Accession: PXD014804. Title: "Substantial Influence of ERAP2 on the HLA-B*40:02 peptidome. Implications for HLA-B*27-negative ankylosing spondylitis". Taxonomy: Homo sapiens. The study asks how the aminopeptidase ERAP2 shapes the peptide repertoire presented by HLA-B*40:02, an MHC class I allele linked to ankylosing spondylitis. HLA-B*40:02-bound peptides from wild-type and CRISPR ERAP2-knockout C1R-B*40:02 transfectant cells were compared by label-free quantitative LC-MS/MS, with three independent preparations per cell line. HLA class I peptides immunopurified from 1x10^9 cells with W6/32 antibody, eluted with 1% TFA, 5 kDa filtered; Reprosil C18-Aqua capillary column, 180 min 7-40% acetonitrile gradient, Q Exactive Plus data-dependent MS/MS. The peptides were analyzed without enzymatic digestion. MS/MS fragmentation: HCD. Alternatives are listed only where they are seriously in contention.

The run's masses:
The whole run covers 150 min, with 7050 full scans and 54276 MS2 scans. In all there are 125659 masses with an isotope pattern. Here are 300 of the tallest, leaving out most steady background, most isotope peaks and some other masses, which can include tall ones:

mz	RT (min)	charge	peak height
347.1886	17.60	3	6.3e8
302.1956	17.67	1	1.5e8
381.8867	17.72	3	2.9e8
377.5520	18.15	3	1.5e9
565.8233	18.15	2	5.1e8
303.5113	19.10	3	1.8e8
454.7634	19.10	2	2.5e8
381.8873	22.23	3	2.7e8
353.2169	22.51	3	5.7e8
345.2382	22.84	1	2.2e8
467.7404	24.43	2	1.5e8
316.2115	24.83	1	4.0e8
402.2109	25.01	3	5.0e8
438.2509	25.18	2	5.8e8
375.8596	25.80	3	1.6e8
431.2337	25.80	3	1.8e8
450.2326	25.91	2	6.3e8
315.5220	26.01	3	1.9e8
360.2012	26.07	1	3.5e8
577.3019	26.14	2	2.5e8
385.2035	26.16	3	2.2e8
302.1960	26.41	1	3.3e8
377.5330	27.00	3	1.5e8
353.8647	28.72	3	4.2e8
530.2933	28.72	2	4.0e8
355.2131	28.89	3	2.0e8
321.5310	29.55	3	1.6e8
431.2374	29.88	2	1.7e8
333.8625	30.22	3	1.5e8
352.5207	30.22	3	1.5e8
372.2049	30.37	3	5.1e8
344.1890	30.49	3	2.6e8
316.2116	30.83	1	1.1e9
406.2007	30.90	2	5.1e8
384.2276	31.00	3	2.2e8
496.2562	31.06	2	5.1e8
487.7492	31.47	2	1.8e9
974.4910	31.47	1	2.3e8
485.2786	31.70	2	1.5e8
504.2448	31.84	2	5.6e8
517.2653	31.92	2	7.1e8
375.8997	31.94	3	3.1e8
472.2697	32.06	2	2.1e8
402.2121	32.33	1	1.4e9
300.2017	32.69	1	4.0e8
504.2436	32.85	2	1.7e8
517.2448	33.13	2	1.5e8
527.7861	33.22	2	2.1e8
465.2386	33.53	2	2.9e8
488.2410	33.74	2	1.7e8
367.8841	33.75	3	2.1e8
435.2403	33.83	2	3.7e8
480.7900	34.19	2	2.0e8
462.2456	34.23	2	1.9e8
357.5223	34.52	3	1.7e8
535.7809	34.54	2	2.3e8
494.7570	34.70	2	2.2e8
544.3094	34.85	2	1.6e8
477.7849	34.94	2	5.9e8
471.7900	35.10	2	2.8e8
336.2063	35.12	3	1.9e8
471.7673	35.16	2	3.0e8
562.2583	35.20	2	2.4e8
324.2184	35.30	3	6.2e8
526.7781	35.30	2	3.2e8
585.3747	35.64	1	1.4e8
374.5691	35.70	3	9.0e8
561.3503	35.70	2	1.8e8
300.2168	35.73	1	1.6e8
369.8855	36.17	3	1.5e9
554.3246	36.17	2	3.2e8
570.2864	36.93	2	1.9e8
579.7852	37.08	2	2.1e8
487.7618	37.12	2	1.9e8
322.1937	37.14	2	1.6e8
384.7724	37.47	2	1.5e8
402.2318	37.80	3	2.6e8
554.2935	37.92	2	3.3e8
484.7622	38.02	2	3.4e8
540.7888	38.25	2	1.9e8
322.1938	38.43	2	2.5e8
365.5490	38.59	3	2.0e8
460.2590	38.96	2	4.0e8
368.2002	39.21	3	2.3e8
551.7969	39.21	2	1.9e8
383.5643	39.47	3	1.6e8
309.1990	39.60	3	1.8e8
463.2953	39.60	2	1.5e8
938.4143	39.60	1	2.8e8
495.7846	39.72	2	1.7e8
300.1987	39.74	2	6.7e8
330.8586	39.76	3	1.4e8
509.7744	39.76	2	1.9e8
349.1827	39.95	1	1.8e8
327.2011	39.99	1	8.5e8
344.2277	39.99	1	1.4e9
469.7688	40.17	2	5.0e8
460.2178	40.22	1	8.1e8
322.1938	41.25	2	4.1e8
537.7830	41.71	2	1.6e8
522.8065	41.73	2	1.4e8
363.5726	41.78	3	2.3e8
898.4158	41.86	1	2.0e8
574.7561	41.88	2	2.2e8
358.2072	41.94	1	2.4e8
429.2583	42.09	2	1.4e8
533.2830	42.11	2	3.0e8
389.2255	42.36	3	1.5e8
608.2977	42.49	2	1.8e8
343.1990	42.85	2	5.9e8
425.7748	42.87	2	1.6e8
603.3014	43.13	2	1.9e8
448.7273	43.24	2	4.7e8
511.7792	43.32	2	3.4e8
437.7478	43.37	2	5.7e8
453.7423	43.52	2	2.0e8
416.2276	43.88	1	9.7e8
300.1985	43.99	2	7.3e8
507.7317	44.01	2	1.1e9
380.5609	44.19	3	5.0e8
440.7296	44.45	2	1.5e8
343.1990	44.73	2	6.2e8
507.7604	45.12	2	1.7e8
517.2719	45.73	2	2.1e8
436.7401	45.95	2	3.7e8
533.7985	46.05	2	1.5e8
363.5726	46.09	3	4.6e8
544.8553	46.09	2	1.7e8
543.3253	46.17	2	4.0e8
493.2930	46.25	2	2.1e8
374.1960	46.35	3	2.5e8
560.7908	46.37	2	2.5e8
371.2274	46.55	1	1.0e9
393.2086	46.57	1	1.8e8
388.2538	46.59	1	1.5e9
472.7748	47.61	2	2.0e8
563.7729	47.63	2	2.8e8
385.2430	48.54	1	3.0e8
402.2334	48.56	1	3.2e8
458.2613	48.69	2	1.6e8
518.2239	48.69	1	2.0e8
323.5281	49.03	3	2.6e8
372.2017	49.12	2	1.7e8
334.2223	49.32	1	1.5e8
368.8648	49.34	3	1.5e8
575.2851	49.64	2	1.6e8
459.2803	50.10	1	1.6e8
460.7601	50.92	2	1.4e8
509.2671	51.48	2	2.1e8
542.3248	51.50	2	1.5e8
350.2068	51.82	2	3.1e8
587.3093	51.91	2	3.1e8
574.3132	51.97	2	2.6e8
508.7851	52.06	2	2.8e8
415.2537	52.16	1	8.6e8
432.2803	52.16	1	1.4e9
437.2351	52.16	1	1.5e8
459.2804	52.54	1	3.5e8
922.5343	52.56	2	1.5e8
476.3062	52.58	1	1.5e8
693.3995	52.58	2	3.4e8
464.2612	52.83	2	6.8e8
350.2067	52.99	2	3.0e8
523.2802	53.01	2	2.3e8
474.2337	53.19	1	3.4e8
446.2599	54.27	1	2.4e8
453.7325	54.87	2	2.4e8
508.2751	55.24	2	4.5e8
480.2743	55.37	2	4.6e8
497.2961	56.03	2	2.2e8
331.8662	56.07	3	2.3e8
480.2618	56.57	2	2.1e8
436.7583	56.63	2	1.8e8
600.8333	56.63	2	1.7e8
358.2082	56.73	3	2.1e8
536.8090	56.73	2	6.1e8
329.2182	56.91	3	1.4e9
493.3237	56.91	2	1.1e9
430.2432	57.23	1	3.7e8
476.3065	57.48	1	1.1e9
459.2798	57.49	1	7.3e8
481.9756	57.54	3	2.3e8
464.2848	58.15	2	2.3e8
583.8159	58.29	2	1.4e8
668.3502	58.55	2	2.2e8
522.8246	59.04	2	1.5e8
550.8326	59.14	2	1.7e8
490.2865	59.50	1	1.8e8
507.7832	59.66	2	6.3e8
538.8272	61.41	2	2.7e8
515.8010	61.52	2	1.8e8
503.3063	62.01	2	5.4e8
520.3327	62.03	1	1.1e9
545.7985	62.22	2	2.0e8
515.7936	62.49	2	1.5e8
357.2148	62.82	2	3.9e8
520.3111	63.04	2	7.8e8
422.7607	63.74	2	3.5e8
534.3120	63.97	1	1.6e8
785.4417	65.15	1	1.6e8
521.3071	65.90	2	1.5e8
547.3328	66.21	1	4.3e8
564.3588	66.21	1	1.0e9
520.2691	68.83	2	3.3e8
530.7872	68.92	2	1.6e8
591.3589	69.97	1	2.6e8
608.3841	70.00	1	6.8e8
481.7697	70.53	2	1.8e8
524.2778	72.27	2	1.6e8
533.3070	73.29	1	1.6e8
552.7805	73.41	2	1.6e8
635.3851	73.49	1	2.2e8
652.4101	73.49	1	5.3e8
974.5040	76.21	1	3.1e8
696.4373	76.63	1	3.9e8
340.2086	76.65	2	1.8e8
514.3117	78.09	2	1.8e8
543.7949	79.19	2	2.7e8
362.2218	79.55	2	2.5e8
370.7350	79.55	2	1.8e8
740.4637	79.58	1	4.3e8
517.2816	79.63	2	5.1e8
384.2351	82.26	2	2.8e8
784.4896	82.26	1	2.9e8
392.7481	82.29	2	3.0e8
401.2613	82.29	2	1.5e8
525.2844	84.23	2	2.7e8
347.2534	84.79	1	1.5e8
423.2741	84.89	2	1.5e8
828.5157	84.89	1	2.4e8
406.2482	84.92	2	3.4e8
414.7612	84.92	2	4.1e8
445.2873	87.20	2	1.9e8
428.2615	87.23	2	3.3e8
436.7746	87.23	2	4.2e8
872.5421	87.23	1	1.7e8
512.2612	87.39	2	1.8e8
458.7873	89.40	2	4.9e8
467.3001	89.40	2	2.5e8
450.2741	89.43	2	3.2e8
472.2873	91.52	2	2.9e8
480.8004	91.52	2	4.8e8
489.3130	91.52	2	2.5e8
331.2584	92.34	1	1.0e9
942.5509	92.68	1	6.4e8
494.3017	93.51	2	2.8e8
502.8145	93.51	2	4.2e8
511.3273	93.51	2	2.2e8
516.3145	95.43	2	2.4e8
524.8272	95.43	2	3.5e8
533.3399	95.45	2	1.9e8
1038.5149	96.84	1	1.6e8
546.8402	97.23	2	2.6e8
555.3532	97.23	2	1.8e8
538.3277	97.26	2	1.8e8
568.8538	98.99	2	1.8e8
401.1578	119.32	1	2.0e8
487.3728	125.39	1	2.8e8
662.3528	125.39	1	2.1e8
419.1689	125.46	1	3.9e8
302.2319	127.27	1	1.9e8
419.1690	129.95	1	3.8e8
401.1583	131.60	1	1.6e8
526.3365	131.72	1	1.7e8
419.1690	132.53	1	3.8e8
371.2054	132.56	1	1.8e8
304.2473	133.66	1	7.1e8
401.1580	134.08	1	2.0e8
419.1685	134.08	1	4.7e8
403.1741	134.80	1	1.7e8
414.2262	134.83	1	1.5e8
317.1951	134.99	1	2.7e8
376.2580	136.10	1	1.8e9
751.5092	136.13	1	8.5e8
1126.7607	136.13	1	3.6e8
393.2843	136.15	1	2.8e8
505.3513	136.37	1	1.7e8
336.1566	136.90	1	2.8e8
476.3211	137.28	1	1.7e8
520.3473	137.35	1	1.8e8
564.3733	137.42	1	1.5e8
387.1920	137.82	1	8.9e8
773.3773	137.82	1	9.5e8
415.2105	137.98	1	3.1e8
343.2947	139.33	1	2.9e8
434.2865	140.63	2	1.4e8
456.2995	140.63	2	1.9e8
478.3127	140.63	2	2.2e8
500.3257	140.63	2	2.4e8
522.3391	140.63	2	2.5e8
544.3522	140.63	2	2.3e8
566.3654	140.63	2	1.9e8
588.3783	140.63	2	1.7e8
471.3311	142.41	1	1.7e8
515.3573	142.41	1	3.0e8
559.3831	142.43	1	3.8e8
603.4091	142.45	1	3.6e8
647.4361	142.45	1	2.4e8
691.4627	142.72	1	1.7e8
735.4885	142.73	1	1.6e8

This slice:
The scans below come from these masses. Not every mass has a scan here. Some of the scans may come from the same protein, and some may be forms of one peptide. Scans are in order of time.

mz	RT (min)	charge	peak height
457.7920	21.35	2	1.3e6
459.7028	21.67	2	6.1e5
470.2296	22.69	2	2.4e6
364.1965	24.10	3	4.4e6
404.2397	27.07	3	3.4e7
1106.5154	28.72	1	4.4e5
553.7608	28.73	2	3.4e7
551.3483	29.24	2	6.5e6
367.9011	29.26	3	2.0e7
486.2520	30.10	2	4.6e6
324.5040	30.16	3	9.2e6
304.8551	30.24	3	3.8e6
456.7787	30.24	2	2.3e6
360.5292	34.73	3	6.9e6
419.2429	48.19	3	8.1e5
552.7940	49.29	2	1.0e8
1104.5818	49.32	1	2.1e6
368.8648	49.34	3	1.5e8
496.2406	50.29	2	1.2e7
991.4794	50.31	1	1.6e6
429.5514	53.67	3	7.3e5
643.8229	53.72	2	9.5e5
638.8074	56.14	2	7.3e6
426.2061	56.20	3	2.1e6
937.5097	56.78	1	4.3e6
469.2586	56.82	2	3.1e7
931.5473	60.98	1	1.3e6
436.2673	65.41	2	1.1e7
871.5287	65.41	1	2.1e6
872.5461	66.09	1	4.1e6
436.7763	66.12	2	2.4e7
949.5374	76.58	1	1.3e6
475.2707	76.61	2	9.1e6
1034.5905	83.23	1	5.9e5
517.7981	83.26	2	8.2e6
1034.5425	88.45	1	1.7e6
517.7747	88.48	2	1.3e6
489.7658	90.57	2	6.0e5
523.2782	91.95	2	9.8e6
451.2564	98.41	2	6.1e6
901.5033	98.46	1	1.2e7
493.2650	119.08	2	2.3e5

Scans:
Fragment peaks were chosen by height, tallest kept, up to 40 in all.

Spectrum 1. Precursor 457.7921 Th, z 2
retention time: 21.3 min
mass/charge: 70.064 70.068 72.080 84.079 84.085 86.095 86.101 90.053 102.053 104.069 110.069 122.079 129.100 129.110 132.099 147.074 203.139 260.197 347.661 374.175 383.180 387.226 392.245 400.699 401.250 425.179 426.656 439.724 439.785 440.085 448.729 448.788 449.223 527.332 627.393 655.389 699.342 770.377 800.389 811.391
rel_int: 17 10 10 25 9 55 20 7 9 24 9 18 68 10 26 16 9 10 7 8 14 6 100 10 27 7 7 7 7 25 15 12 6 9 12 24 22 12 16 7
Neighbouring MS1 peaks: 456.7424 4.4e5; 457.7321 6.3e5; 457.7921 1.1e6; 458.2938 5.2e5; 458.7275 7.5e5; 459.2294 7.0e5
Candidate: RELKGAKL (confidence 65%); KREIQKI (confidence 20%)
The evidence is split between these peptides.
Protein: Structural maintenance of chromosomes protein 1A (SMC1A, Q14683), if the peptide is right
Matched peaks, taking the likeliest candidate: 84.08 imm(K-NH3), 86.10 imm(L/I), 132.10 y1, 260.20 y2, 392.25 b7++, 448.79 precursor-H2O++, 527.33 b4, 627.39 a6, 655.39 b6

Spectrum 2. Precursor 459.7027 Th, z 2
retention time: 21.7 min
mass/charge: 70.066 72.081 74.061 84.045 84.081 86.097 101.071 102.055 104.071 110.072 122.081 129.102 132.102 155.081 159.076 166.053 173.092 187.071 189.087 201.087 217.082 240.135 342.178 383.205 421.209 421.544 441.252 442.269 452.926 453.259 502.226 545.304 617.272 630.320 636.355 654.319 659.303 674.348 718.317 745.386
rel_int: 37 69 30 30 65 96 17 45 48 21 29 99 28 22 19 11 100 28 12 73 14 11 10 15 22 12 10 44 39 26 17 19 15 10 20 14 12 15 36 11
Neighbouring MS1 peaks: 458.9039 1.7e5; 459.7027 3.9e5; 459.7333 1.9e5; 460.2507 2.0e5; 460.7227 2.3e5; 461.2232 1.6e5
Candidate: AETSM[+15.9949]HNL (confidence 99%)
Protein: Endophilin-A2 (SH3GL1, Q99961)
Matched peaks: 74.06 imm(T), 84.05 imm(E-H2O), 86.10 imm(L/I), 102.06 imm(E), 110.07 imm(H), 132.10 y1, 173.09 a2, 201.09 b2, 383.21 y3, 617.27 y5, 654.32 y6-CH4SO, 718.32 y6

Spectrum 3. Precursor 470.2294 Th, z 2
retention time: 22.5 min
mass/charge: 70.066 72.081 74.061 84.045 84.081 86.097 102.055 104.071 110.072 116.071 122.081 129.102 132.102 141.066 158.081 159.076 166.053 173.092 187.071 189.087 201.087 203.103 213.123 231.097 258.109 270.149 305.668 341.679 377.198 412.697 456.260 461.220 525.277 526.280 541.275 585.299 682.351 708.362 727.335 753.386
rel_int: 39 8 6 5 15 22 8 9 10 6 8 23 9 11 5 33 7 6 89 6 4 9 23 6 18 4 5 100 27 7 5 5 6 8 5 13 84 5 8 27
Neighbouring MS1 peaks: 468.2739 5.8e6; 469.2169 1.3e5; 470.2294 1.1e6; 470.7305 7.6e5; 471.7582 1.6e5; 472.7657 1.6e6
Candidate: GEAPERSPP (confidence 99%)
Protein: Ras-related protein Rab-37 (RAB37, Q96AX2)
Matched peaks: 70.07 imm(P), 84.05 imm(E-H2O), 102.06 imm(E), 116.07 y1, 159.08 a2, 173.09 int EA-CO, 187.07 b2, 201.09 int EA, 213.12 y2, 258.11 b3, 341.68 y6++, 377.20 y7++, 412.70 b8++, 456.26 y4, 461.22 precursor-H2O++, 585.30 y5, 682.35 y6, 727.34 b7, 753.39 y7

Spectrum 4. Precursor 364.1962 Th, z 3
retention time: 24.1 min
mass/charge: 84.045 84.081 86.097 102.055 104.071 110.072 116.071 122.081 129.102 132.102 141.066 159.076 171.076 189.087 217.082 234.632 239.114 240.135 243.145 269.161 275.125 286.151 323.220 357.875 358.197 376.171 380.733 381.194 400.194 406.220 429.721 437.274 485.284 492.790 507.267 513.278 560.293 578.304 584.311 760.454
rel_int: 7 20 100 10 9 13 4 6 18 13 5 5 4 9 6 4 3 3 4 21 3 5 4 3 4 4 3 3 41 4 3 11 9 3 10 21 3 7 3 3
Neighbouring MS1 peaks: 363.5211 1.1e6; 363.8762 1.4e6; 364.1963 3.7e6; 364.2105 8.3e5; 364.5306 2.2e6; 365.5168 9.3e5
Candidate: RENIATHHL (confidence 99%)
Protein: Huntingtin (HTT, P42858)
Matched peaks: 84.05 imm(E-H2O), 86.10 imm(L/I), 102.06 imm(E), 110.07 imm(H), 132.10 y1, 239.11 int TH, 269.16 y2, 275.13 int HH, 286.15 b2, 376.17 int THH, 400.19 b3, 406.22 y3, 485.28 a4, 507.27 y4, 513.28 b4, 560.29 y5-H2O, 578.30 y5, 584.31 b5

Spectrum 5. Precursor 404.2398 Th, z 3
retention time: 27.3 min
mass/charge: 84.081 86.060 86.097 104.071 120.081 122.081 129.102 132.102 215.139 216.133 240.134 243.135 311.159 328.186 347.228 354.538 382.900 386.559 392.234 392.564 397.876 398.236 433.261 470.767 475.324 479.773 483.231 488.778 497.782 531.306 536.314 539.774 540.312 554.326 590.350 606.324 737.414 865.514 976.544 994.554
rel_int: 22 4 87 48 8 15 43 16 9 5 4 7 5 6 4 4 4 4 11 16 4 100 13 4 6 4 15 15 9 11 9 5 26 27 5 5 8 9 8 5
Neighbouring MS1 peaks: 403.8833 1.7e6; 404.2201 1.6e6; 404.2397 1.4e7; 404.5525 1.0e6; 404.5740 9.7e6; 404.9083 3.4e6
Candidate: no reliable match

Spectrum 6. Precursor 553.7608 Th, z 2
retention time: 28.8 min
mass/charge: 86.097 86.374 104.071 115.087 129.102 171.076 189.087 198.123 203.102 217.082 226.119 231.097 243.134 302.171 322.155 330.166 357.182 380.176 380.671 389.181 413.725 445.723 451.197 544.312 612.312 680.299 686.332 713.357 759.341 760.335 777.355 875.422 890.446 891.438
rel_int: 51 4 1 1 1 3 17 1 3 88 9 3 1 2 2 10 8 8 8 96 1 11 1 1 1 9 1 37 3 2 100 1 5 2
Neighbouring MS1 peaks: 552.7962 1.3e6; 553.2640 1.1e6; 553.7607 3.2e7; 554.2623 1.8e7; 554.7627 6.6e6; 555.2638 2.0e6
Candidate: SEIPQTERM[+15.9949] (confidence 99%)
Protein: SAP domain-containing ribonucleoprotein (SARNP, P82979)
Matched peaks: 86.10 imm(L/I), 189.09 a2, 198.12 int PQ-CO, 203.10 int TE-CO, 217.08 b2, 226.12 int PQ, 231.10 int TE, 243.13 int EI, 302.17 a3, 322.16 y2, 330.17 b3, 357.18 y6-CH4SO++, 380.18 y6-H2O++, 380.67 y6-NH3++, 389.18 y6++, 413.73 y7-CH4SO++, 445.72 y7++, 451.20 y3, 612.31 int PQTER, 680.30 y5, 713.36 y6-CH4SO, 759.34 y6-H2O, 760.34 y6-NH3, 777.36 y6, 890.45 y7

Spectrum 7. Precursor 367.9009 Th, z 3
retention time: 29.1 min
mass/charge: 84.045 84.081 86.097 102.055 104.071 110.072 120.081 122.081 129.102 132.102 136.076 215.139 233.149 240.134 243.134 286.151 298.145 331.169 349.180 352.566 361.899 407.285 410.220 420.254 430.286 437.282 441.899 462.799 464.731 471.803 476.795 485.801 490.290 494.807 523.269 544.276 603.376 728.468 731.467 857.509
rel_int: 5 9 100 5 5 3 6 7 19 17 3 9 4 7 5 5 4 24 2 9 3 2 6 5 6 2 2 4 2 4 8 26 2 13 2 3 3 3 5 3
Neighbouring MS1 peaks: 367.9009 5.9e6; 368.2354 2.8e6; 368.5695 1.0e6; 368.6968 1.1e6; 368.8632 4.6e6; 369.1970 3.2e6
Candidate: IEKKLKETL (confidence 98%)
Protein: Protein FAM98A (FAM98A, Q8NCA5)
Matched peaks: 84.05 imm(E-H2O), 84.08 imm(K-NH3), 86.10 imm(L/I), 102.06 imm(E), 132.10 y1, 215.14 a2, 233.15 y2, 243.13 b2, 361.90 precursor-H2O+++, 430.29 y7++, 476.80 b8-H2O++, 485.80 b8++, 490.29 y4, 494.81 y8++, 603.38 y5, 731.47 y6

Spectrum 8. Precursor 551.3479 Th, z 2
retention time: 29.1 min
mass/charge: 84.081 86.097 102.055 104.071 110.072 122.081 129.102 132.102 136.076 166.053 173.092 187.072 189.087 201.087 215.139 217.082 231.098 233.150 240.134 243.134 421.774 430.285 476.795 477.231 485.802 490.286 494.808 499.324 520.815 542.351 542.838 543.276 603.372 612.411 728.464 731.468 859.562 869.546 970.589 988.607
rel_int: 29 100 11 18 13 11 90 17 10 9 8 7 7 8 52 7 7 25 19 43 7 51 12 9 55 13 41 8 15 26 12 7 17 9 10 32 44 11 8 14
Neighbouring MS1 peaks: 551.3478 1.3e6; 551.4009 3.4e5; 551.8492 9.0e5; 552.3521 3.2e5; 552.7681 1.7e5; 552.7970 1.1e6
The same neutral mass as scan 7, at another charge and at about the same time. Recurring here: that scan's b8++, y1, y2, y4, y5, y6, y7++ and y8++.
Candidate: IEKKLKETL (confidence 99%)
Protein: Protein FAM98A (FAM98A, Q8NCA5)
Matched peaks: 84.08 imm(K-NH3), 86.10 imm(L/I), 102.06 imm(E), 132.10 y1, 215.14 a2, 231.10 int ET, 233.15 y2, 243.13 b2, 421.77 y7-NH3++, 430.29 y7++, 476.80 b8-H2O++, 485.80 b8++, 490.29 y4, 494.81 y8++, 499.32 b4, 542.84 precursor-NH3++, 603.37 y5, 612.41 b5, 731.47 y6, 859.56 y7, 869.55 b7, 970.59 b8, 988.61 y8

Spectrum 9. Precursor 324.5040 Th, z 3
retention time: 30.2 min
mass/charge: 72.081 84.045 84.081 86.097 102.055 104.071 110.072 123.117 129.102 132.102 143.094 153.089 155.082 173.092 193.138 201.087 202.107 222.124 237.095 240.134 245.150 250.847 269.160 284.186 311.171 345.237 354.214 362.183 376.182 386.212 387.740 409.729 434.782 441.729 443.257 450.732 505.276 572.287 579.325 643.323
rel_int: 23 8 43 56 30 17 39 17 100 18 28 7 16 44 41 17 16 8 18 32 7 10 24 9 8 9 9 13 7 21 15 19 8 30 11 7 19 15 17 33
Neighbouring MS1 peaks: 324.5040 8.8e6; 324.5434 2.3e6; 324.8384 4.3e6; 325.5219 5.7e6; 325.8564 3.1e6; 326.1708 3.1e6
Candidate: AEKAGM[+15.9949]VHL (confidence 99%)
Protein: Metalloendopeptidase OMA1, mitochondrial (OMA1, Q96E52)
Matched peaks: 72.08 imm(V), 84.05 imm(E-H2O), 84.08 imm(K-NH3), 86.10 imm(L/I), 102.06 imm(E), 110.07 imm(H), 132.10 y1, 173.09 a2, 201.09 b2, 269.16 y2, 311.17 b3-H2O, 354.21 y7-CH4SO++, 386.21 y7++, 441.73 y8-H2O++, 450.73 y8++, 572.29 y5, 579.33 y6-CH4SO, 643.32 y6

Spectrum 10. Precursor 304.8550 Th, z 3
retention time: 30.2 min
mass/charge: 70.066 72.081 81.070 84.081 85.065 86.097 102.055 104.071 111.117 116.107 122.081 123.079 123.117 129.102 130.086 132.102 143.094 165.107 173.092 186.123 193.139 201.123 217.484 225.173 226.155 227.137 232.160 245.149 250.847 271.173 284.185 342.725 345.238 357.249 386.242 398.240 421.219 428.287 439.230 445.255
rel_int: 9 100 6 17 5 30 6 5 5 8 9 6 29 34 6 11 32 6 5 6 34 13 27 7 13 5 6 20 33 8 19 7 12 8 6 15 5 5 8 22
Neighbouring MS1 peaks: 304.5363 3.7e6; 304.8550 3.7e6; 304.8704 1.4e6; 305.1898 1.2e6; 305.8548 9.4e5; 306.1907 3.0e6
Candidate: VEAGKAPKL (confidence 99%)
Protein: ADP-ribosylhydrolase ARH1 (ADPRH, P54922)
Matched peaks: 70.07 imm(P), 72.08 imm(V), 84.08 imm(K-NH3), 86.10 imm(L/I), 102.06 imm(E), 132.10 y1, 201.12 a2, 342.73 y7++, 357.25 y3, 398.24 y8-H2O++, 428.29 y4

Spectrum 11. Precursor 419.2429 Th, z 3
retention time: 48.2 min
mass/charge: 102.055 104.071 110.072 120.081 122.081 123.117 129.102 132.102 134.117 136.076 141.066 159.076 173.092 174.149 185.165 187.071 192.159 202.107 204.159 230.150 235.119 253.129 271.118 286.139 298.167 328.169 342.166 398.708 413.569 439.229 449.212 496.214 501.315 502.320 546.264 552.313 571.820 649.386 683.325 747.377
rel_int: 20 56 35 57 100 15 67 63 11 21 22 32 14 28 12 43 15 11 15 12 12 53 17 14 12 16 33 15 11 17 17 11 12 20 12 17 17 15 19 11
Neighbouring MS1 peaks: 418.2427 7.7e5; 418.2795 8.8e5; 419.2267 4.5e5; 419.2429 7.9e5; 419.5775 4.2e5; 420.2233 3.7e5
Candidate: REYPHIVTKL (confidence 99%)
Protein: Arylsulfatase B (ARSB, P15848)
Matched peaks: 102.06 imm(E), 110.07 imm(H), 132.10 y1, 136.08 imm(Y), 342.17 b5++, 398.71 b6++, 413.57 precursor-NH3+++, 449.21 b3, 546.26 b4, 683.33 b5

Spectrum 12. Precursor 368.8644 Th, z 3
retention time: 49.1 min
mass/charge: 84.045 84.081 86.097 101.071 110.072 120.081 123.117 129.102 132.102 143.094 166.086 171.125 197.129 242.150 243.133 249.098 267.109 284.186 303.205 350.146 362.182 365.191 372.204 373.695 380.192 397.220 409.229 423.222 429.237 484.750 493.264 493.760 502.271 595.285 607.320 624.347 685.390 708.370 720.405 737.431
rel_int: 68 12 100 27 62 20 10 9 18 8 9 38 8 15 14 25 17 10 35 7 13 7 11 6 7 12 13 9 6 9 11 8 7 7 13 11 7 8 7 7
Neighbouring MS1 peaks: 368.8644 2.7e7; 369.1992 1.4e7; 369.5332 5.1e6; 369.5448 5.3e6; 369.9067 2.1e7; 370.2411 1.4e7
Candidate: TEHINIHQL (confidence 99%)
Protein: Hematopoietic lineage cell-specific protein (HCLS1, P14317)
Matched peaks: 84.05 imm(E-H2O), 86.10 imm(L/I), 101.07 imm(Q), 110.07 imm(H), 132.10 y1, 242.15 y2-H2O, 243.13 y2-NH3, 249.10 int EH-H2O, 267.11 int EH, 350.15 b3-H2O, 365.19 int HIN, 380.19 y3-NH3, 397.22 y3, 423.22 b7++, 429.24 y7-NH3++, 493.26 y8-H2O++, 493.76 y8-NH3++, 502.27 y8++, 595.29 b5, 607.32 y5-NH3, 624.35 y5, 708.37 b6, 720.41 y6-NH3, 737.43 y6

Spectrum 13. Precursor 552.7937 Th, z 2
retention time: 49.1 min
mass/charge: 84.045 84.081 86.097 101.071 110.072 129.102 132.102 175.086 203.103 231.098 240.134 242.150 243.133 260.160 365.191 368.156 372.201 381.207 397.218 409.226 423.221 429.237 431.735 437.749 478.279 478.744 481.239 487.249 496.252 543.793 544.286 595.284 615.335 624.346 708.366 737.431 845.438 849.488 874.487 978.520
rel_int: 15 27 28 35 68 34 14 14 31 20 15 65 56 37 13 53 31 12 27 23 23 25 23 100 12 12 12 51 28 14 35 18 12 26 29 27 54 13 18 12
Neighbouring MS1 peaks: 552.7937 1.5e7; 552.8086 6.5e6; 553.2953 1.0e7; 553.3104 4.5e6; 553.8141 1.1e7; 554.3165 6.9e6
Same neutral mass as scan 12, at another charge and at about the same time. Recurring here: that scan's b5, b6, b7++, y1, y3, y5 and y6.
Candidate: TEHINIHQL (confidence 99%)
Protein: Hematopoietic lineage cell-specific protein (HCLS1, P14317)
Matched peaks: 84.05 imm(E-H2O), 86.10 imm(L/I), 101.07 imm(Q), 110.07 imm(H), 132.10 y1, 203.10 a2, 231.10 b2, 242.15 y2-H2O, 243.13 y2-NH3, 260.16 y2, 365.19 int HIN, 368.16 b3, 397.22 y3, 423.22 b7++, 429.24 y7-NH3++, 437.75 y7++, 478.28 int HINI, 481.24 b4, 487.25 b8++, 543.79 precursor-H2O++, 544.29 precursor-NH3++, 595.28 b5, 624.35 y5, 708.37 b6, 737.43 y6, 874.49 y7

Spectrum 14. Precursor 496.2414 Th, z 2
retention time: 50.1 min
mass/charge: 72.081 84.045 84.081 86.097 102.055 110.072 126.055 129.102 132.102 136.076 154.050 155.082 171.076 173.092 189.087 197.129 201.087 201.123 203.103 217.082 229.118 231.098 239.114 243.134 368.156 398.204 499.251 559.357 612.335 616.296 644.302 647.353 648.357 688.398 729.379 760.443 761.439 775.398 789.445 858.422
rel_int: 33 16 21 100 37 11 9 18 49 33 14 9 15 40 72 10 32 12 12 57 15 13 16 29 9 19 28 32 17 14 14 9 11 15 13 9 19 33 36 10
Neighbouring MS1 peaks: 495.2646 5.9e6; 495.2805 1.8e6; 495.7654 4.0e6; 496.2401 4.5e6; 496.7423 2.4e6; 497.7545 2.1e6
Candidate: SEYITHEI (confidence 60%); SEYLTHEL (confidence 40%)
Mass alone cannot separate the I and L versions.
Protein: Mitotic checkpoint serine/threonine-protein kinase BUB1 beta (BUB1B, O60566) (or a close relative)
Matched peaks, taking the likeliest candidate: 84.05 imm(E-H2O), 86.10 imm(L/I), 102.06 imm(E), 110.07 imm(H), 132.10 y1, 136.08 imm(Y), 189.09 a2, 217.08 b2, 239.11 int TH, 243.13 y2-H2O, 368.16 int THE, 398.20 y3, 499.25 y4, 612.34 y5, 775.40 y6

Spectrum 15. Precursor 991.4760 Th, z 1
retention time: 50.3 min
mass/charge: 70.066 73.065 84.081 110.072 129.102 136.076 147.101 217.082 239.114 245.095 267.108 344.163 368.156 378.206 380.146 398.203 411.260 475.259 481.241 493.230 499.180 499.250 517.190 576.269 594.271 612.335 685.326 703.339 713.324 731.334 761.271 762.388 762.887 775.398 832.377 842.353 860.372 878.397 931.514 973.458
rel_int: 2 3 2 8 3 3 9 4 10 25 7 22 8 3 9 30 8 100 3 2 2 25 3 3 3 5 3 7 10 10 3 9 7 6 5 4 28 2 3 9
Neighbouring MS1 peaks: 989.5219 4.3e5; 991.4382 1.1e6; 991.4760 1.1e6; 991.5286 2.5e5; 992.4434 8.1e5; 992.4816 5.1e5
Candidate: SEYITHEI (confidence 60%); SEYLTHEL (confidence 40%)
Mass alone cannot separate the I and L versions.
Protein: Mitotic checkpoint serine/threonine-protein kinase BUB1 beta (BUB1B, O60566) (or a close relative)
Matched peaks, taking the likeliest candidate: 110.07 imm(H), 136.08 imm(Y), 217.08 b2, 368.16 int THE, 380.15 b3, 398.20 y3, 481.24 y4-H2O, 493.23 b4, 499.25 y4, 576.27 b5-H2O, 594.27 b5, 612.34 y5, 703.34 a6, 713.32 b6-H2O, 731.33 b6, 775.40 y6, 832.38 a7, 860.37 b7, 973.46 precursor-H2O
Another precursor seems to contribute: SEDGQPM[+15.9949]VL/1 at m/z 991.44, with 378.21 y3, 475.26 y4, 517.19 b5, 761.27 b7

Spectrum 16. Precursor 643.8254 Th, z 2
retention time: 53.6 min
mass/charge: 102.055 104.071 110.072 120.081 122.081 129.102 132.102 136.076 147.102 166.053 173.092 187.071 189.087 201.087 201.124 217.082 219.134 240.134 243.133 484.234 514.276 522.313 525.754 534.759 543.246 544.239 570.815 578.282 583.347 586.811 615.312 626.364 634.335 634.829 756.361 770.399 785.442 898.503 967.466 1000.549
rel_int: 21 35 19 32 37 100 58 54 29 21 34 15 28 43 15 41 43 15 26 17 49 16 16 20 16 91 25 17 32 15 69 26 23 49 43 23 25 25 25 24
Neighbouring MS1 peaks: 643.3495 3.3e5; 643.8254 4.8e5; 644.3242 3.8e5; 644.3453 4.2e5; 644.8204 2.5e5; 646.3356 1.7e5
Candidate: KERDQFYTSL (confidence 90%)
Protein: ADP-ribosylhydrolase ARH1 (ADPRH, P54922)
Matched peaks: 102.06 imm(E), 120.08 imm(F), 132.10 y1, 136.08 imm(Y), 201.12 y2-H2O, 219.13 y2, 240.13 b2-H2O, 484.23 b7++, 525.75 b8-H2O++, 534.76 b8++, 967.47 b7

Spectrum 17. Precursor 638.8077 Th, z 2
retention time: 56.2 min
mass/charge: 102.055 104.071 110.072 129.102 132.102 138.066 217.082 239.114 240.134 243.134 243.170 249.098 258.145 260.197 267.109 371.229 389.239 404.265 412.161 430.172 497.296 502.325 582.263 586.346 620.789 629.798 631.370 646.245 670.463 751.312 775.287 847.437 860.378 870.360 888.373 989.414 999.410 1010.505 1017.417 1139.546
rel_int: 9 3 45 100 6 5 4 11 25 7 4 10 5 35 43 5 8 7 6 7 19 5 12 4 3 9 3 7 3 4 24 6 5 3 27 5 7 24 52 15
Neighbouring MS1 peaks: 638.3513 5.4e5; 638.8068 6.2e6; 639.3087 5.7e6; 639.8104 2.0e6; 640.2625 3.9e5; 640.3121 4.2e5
Candidate: HEYSEELEKL (confidence 99%)
Protein: Structural maintenance of chromosomes protein 1A (SMC1A, Q14683)
Matched peaks: 102.06 imm(E), 110.07 imm(H), 132.10 y1, 217.08 int SE, 239.11 a2, 240.13 int EK-H2O, 243.13 int EL, 243.17 y2-NH3, 249.10 b2-H2O, 258.15 int EK, 260.20 y2, 267.11 b2, 371.23 y3-H2O, 389.24 y3, 412.16 b3-H2O, 430.17 b3, 502.33 y4, 629.80 precursor-H2O++, 631.37 y5, 646.25 b5, 775.29 b6, 847.44 y7, 860.38 a7, 870.36 b7-H2O, 888.37 b7, 989.41 a8, 999.41 b8-H2O, 1010.51 y8, 1017.42 b8, 1139.55 y9

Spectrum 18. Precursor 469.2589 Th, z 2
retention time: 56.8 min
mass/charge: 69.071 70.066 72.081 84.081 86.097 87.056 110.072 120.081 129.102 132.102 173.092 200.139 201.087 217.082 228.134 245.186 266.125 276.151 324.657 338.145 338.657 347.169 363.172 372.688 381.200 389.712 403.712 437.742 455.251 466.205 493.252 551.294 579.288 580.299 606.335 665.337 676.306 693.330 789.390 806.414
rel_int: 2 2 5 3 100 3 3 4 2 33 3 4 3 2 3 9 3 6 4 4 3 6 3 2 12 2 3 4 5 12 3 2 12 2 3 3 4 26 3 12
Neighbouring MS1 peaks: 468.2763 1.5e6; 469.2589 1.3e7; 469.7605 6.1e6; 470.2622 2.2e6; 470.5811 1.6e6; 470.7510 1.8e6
Candidate: AEHQINLI (confidence 98%)
Protein: Small ribosomal subunit protein eS12 (RPS12, P25398)
Matched peaks: 86.10 imm(L/I), 87.06 imm(N), 110.07 imm(H), 132.10 y1, 173.09 a2, 200.14 int IN-CO, 201.09 b2, 228.13 int IN, 245.19 y2, 266.13 int HQ, 338.15 b3, 338.66 b6-NH3++, 347.17 b6++, 403.71 b7++, 466.21 b4, 493.25 int HQIN, 551.29 a5, 579.29 b5, 665.34 a6, 676.31 b6-NH3, 693.33 b6, 789.39 b7-NH3, 806.41 b7

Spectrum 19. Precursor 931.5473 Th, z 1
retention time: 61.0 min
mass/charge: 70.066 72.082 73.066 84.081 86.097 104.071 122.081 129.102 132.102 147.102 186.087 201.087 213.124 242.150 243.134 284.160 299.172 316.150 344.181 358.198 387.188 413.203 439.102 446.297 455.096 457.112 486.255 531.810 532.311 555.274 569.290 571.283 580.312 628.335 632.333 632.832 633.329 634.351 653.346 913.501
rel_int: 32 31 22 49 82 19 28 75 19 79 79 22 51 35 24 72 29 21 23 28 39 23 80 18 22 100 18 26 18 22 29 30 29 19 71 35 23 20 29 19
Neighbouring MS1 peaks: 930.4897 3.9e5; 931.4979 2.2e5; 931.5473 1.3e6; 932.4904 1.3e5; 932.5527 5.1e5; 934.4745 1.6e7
Candidate: SEVAVSIKV (confidence 90%)
Protein: Zinc finger protein 292 (ZNF292, O60281)
Matched peaks: 72.08 imm(V), 84.08 imm(K-NH3), 86.10 imm(L/I), 316.15 b3, 387.19 b4, 446.30 y4, 486.26 b5, 555.27 b6-H2O

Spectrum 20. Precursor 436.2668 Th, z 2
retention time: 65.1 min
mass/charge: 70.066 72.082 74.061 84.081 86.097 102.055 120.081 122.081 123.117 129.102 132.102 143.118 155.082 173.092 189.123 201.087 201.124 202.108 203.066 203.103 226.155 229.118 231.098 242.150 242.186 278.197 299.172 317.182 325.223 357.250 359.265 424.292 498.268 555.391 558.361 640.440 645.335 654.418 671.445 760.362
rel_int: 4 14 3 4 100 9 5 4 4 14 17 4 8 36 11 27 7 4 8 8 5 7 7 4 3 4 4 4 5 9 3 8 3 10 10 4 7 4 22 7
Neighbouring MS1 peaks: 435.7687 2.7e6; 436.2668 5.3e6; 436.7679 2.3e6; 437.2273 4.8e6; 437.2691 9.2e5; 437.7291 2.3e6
Candidate: AEIKIQGL (confidence 99%)
Protein: Intermembrane lipid transfer protein VPS13C (VPS13C, Q709C8)
Matched peaks: 84.08 imm(K-NH3), 86.10 imm(L/I), 102.06 imm(E), 132.10 y1, 173.09 a2, 189.12 y2, 201.09 b2, 242.15 int IQ, 242.19 int IK, 299.17 y3-H2O, 317.18 y3, 558.36 y5, 654.42 y6-NH3, 671.45 y6

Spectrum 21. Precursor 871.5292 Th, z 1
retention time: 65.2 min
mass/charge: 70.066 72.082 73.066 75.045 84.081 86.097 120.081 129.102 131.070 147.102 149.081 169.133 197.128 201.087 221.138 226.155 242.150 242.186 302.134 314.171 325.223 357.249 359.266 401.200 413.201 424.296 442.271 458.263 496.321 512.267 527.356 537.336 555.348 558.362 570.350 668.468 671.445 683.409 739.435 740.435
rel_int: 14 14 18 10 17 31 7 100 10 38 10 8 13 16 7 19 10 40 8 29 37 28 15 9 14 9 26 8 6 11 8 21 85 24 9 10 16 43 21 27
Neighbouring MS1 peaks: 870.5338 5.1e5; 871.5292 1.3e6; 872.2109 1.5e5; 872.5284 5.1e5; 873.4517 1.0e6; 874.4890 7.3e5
Same neutral mass as scan 20, at another charge and at about the same time. The peaks in common include scan 20's b2, y5 and y6.
Candidate: AEIKIQGL (confidence 99%)
Protein: Intermembrane lipid transfer protein VPS13C (VPS13C, Q709C8)
Matched peaks: 84.08 imm(K-NH3), 86.10 imm(L/I), 201.09 b2, 314.17 b3, 442.27 b4, 527.36 a5, 537.34 b5-H2O, 555.35 b5, 558.36 y5, 671.45 y6, 683.41 b6, 740.44 b7

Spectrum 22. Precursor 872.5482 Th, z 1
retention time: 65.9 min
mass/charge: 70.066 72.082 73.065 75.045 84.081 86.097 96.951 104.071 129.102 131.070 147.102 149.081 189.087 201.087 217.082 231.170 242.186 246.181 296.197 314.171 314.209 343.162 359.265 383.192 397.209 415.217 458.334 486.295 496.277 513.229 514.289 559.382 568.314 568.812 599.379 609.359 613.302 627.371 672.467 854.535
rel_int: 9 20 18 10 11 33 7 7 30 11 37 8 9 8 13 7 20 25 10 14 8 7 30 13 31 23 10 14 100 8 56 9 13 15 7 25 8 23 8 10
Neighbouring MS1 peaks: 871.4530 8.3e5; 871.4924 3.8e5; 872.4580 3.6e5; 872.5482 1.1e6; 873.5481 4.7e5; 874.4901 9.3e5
Candidate: AELTVIKV (confidence 99%)
Protein: Mitotic checkpoint serine/threonine-protein kinase BUB1 beta (BUB1B, O60566)
Matched peaks: 72.08 imm(V), 84.08 imm(K-NH3), 86.10 imm(L/I), 201.09 b2, 242.19 int IK, 246.18 y2, 296.20 int LTV-H2O, 314.17 b3, 314.21 int LTV, 359.27 y3, 397.21 b4-H2O, 415.22 b4, 458.33 y4, 486.30 a5, 496.28 b5-H2O, 514.29 b5, 559.38 y5, 599.38 a6, 609.36 b6-H2O, 627.37 b6, 672.47 y6, 854.54 precursor-H2O

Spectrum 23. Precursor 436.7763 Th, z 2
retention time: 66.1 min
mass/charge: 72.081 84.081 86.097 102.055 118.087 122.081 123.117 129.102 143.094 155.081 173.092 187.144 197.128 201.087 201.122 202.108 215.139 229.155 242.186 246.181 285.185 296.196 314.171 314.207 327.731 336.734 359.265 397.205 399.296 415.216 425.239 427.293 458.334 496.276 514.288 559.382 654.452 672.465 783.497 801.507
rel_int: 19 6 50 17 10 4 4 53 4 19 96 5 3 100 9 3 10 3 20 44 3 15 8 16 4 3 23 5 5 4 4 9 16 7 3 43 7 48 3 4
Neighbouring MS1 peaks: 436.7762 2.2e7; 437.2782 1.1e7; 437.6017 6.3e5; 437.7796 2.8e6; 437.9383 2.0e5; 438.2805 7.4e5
Same neutral mass as scan 22, at another charge and at about the same time. Recurring here: scan 22's b3, b4, b5, y2, y3, y4, y5 and y6.
Candidate: AELTVIKV (confidence 99%)
Protein: Mitotic checkpoint serine/threonine-protein kinase BUB1 beta (BUB1B, O60566)
Matched peaks: 72.08 imm(V), 84.08 imm(K-NH3), 86.10 imm(L/I), 102.06 imm(E), 118.09 y1, 173.09 a2, 187.14 int LT-CO, 197.13 int LT-H2O, 201.09 b2, 201.12 int TV, 215.14 int LT, 229.16 y2-NH3, 242.19 int IK, 246.18 y2, 296.20 int LTV-H2O, 314.17 b3, 314.21 int LTV, 327.73 y6-H2O++, 336.73 y6++, 359.27 y3, 397.21 b4-H2O, 415.22 b4, 427.29 int LTVI, 458.33 y4, 496.28 b5-H2O, 514.29 b5, 559.38 y5, 654.45 y6-H2O, 672.47 y6, 783.50 y7-H2O, 801.51 y7

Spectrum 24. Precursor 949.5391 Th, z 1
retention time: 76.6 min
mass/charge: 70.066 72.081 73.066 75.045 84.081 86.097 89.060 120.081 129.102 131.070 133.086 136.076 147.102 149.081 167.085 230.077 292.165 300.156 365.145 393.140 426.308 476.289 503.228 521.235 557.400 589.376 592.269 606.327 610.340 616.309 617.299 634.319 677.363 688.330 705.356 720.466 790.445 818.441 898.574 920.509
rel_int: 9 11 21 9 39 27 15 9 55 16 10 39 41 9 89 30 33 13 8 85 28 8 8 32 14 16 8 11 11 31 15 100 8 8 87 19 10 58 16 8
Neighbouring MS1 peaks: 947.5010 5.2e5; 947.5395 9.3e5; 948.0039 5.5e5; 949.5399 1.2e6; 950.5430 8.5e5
Candidate: NDYKIALL (confidence 99%)
Protein: Mediator of RNA polymerase II transcription subunit 23 (MED23, Q9ULK4)
Matched peaks: 84.08 imm(K-NH3), 86.10 imm(L/I), 136.08 imm(Y), 230.08 b2, 292.17 int YK, 365.15 a3, 393.14 b3, 426.31 int KIAL, 476.29 int YKIA, 503.23 b4-H2O, 521.24 b4, 557.40 y5, 606.33 a5, 616.31 b5-H2O, 617.30 b5-NH3, 634.32 b5, 677.36 a6, 688.33 b6-NH3, 705.36 b6, 720.47 y6, 790.45 a7, 818.44 b7

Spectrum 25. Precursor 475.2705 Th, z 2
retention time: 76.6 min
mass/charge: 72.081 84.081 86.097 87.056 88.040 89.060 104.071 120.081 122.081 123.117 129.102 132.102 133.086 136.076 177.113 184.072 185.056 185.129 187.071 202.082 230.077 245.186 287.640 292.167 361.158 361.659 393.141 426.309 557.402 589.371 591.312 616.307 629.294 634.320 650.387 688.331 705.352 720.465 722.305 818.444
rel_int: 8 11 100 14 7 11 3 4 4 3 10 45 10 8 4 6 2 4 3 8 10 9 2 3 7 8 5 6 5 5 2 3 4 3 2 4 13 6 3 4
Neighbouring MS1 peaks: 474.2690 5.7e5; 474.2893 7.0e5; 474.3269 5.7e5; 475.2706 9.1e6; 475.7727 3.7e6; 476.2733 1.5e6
Same neutral mass as scan 24, in a different charge state and at about the same time. Recurring here: that scan's b2, b3, b5, b6, b7, y5 and y6.
Candidate: NDYKIALL (confidence 99%)
Protein: Mediator of RNA polymerase II transcription subunit 23 (MED23, Q9ULK4)
Matched peaks: 84.08 imm(K-NH3), 86.10 imm(L/I), 87.06 a1, 88.04 imm(D), 132.10 y1, 136.08 imm(Y), 185.13 int IA, 202.08 a2, 230.08 b2, 245.19 y2, 292.17 int YK, 393.14 b3, 426.31 int KIAL, 557.40 y5, 616.31 b5-H2O, 634.32 b5, 688.33 b6-NH3, 705.35 b6, 720.47 y6, 818.44 b7

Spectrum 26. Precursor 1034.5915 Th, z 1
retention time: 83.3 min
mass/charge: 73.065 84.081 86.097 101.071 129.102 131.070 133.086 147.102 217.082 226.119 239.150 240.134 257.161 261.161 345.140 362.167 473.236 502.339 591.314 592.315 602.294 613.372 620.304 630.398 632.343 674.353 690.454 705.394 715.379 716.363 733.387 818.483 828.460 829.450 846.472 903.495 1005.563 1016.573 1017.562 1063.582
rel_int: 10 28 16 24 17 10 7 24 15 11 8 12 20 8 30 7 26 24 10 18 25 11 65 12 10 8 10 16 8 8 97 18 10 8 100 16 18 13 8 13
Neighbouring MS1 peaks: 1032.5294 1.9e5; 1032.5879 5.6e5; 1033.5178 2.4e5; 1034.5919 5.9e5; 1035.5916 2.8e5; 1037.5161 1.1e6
Candidate: SEQKFLIGL (confidence 99%)
Protein: Cap-specific mRNA (nucleoside-2'-O-)-methyltransferase 1 (CMTR1, Q8N1G2)
Matched peaks: 84.08 imm(K-NH3), 86.10 imm(L/I), 101.07 imm(Q), 217.08 b2, 257.16 int QK, 261.16 int FL, 345.14 b3, 473.24 b4, 502.34 int KFLI, 602.29 b5-H2O, 620.30 b5, 690.45 y6, 705.39 a6, 715.38 b6-H2O, 716.36 b6-NH3, 733.39 b6, 828.46 b7-H2O, 829.45 b7-NH3, 846.47 b7, 903.50 b8, 1016.57 precursor-H2O, 1017.56 precursor-NH3

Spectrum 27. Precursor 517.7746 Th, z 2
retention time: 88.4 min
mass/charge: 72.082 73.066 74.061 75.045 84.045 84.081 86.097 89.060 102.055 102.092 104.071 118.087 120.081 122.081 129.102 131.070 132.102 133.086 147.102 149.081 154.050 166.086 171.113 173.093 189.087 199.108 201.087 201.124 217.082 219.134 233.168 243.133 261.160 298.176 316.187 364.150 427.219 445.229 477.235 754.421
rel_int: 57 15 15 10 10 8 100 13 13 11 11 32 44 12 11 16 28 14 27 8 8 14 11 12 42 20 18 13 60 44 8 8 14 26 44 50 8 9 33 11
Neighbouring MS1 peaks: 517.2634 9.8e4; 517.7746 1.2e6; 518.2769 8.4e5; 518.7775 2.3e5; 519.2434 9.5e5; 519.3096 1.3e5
Candidate: SEFLIEPTV (confidence 99%)
Protein: Zinc finger protein 292 (ZNF292, O60281)
Matched peaks: 72.08 imm(V), 74.06 imm(T), 84.05 imm(E-H2O), 86.10 imm(L/I), 102.06 imm(E), 118.09 y1, 120.08 imm(F), 171.11 int PT-CO, 189.09 a2, 199.11 int PT, 201.12 y2-H2O, 217.08 b2, 219.13 y2, 243.13 int IE, 261.16 int FL, 298.18 y3-H2O, 316.19 y3, 364.15 b3, 427.22 y4-H2O, 445.23 y4, 477.24 b4

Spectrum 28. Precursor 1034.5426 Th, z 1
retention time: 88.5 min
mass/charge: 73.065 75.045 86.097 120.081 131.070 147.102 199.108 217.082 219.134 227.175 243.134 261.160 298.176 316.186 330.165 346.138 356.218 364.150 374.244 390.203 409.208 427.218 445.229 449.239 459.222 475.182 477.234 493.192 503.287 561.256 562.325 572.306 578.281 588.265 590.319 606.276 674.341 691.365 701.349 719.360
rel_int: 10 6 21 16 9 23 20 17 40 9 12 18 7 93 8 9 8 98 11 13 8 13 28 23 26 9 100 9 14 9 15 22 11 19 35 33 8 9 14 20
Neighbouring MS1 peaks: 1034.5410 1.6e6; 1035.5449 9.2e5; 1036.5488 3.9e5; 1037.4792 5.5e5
Same neutral mass as scan 27, in a different charge state and at about the same time. Recurring here: scan 27's b2, b3, b4, y2, y3 and y4.
Candidate: SEFLIEPTV (confidence 99%)
Protein: Zinc finger protein 292 (ZNF292, O60281)
Matched peaks: 86.10 imm(L/I), 120.08 imm(F), 199.11 int PT, 217.08 b2, 219.13 y2, 227.18 int LI, 243.13 int IE, 261.16 int FL, 298.18 y3-H2O, 316.19 y3, 356.22 int LIE, 364.15 b3, 374.24 int FLI, 390.20 int EFL, 427.22 y4-H2O, 445.23 y4, 449.24 a4, 459.22 b4-H2O, 477.23 b4, 503.29 int EFLI, 562.33 a5, 572.31 b5-H2O, 590.32 b5, 691.37 a6, 701.35 b6-H2O, 719.36 b6

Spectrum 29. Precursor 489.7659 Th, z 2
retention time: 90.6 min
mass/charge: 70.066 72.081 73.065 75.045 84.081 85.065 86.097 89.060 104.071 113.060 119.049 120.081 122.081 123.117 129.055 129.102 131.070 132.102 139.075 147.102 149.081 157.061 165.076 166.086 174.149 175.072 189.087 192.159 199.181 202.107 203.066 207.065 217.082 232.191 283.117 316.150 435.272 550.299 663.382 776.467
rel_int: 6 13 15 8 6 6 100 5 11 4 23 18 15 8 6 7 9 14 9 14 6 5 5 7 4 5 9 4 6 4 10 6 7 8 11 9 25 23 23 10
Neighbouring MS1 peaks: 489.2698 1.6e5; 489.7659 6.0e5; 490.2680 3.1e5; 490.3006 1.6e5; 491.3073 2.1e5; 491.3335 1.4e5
Candidate: SDIIDFRL (confidence 99%)
Protein: Intermembrane lipid transfer protein VPS13C (VPS13C, Q709C8)
Matched peaks: 86.10 imm(L/I), 120.08 imm(F), 132.10 y1, 175.07 a2, 203.07 b2, 316.15 b3, 435.27 y3, 550.30 y4, 663.38 y5, 776.47 y6

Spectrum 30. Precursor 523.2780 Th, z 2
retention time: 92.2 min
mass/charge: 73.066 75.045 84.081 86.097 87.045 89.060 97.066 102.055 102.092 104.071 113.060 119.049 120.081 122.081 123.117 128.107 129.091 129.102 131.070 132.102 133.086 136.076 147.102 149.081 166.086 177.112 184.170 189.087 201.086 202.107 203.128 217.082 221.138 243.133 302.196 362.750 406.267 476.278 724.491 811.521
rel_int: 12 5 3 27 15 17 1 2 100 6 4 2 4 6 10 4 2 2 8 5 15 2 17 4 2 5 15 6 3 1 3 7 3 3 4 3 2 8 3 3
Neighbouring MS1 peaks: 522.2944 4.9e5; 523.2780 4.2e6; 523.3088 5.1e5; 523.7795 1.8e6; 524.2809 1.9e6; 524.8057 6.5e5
Candidate: none found

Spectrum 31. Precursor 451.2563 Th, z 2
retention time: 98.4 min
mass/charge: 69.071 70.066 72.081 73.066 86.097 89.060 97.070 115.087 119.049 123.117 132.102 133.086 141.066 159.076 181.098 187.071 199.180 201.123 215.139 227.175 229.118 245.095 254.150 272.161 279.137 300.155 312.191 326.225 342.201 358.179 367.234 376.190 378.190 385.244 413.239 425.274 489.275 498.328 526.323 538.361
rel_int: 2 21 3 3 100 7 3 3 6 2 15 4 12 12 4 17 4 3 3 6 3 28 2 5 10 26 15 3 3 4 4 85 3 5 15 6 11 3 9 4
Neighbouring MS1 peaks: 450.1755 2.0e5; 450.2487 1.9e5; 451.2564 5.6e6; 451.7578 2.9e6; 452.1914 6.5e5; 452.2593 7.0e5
Candidate: ADIILPM[+15.9949]L (confidence 99%)
Protein: Huntingtin (HTT, P42858)
Matched peaks: 70.07 imm(P), 86.10 imm(L/I), 132.10 y1, 159.08 a2, 187.07 b2, 199.18 int II-CO, 201.12 int DI-CO, 215.14 y2-CH4SO, 227.18 int II, 229.12 int DI, 245.10 int PM[+15.9949], 272.16 a3, 279.14 y2, 300.16 b3, 312.19 y3-CH4SO, 342.20 int DII, 358.18 y3-H2O, 376.19 y3, 385.24 a4, 413.24 b4, 425.27 y4-CH4SO, 489.28 y4, 498.33 a5, 526.32 b5, 538.36 y5-CH4SO

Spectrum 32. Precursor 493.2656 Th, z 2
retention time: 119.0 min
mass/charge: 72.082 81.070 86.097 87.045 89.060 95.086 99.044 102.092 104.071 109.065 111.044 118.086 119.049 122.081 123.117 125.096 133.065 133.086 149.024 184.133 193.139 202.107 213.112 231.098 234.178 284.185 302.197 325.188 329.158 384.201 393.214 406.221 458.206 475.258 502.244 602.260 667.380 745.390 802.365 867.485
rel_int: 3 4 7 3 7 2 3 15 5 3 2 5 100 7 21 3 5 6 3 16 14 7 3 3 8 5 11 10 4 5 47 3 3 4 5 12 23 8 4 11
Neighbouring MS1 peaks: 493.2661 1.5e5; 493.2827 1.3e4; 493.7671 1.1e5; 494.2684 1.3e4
Candidate: not identified

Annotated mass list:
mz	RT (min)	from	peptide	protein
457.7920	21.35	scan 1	RELKGAKL (uncertain)	SMC1A, if the peptide is right
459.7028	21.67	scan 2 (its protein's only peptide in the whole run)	AETSM[+15.9949]HNL	SH3GL1 (rests on one peptide)
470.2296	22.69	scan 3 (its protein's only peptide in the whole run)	GEAPERSPP	RAB37 (rests on one peptide)
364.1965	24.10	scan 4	RENIATHHL	HTT
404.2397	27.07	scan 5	unassigned	-
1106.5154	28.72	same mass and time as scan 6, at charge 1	SEIPQTERM[+15.9949]	SARNP
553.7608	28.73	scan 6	SEIPQTERM[+15.9949]	SARNP
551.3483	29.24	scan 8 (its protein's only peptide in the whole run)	IEKKLKETL	FAM98A (rests on one peptide)
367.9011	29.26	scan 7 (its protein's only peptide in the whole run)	IEKKLKETL	FAM98A (rests on one peptide)
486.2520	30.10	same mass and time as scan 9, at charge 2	AEKAGM[+15.9949]VHL	OMA1
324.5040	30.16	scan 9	AEKAGM[+15.9949]VHL	OMA1
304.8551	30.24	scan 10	VEAGKAPKL	ADPRH
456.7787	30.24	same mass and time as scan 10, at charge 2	VEAGKAPKL	ADPRH
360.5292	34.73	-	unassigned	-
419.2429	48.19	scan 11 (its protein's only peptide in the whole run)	REYPHIVTKL	ARSB (rests on one peptide)
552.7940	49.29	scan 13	TEHINIHQL	HCLS1
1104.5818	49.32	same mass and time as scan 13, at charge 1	TEHINIHQL	HCLS1
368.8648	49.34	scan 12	TEHINIHQL	HCLS1
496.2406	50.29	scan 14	SEYITHEI (I or L uncertain)	BUB1B (or a close relative)
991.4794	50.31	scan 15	SEYITHEI (I or L uncertain)	BUB1B (or a close relative)
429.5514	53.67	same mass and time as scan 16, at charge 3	KERDQFYTSL	ADPRH
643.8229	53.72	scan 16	KERDQFYTSL	ADPRH
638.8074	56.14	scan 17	HEYSEELEKL	SMC1A
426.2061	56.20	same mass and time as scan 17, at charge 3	HEYSEELEKL	SMC1A
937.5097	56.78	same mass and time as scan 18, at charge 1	AEHQINLI	RPS12
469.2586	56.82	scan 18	AEHQINLI	RPS12
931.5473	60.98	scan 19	SEVAVSIKV	ZNF292
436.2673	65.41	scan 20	AEIKIQGL	VPS13C
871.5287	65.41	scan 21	AEIKIQGL	VPS13C
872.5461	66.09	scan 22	AELTVIKV	BUB1B
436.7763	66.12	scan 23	AELTVIKV	BUB1B
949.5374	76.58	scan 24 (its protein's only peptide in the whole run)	NDYKIALL	MED23 (rests on one peptide)
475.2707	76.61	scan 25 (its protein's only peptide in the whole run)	NDYKIALL	MED23 (rests on one peptide)
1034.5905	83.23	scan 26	SEQKFLIGL	CMTR1
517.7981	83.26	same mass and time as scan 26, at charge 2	SEQKFLIGL	CMTR1
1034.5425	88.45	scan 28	SEFLIEPTV	ZNF292
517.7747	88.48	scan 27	SEFLIEPTV	ZNF292
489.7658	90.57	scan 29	SDIIDFRL	VPS13C
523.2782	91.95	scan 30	unassigned	-
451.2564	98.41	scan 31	ADIILPM[+15.9949]L	HTT
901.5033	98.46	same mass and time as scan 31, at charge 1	ADIILPM[+15.9949]L	HTT
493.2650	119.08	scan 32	unassigned	-

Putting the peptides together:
- Scans 4 and 31: 2 peptides of Huntingtin (HTT, P42858). These scans cover residues 1611-1618 and 2565-2573 of its 3142 residues.
- Scans 10 and 16: 2 peptides of ADP-ribosylhydrolase ARH1 (ADPRH, P54922). These scans cover residues 68-76 and 252-261 of its 357 residues.
- Scans 14, 15, 22 and 23: 2 peptides of Mitotic checkpoint serine/threonine-protein kinase BUB1 beta (BUB1B, O60566). These scans cover residues 789-796 and 851-858 of its 1050 residues. 1 of the peptides could also come from a close relative.
- Scans 19, 27 and 28: 2 peptides of Zinc finger protein 292 (ZNF292, O60281). These scans cover residues 392-400 and 933-941 of its 2723 residues.
- Scans 20, 21 and 29: 2 peptides of Intermembrane lipid transfer protein VPS13C (VPS13C, Q709C8). These scans cover residues 1079-1086 and 1105-1112 of its 3753 residues.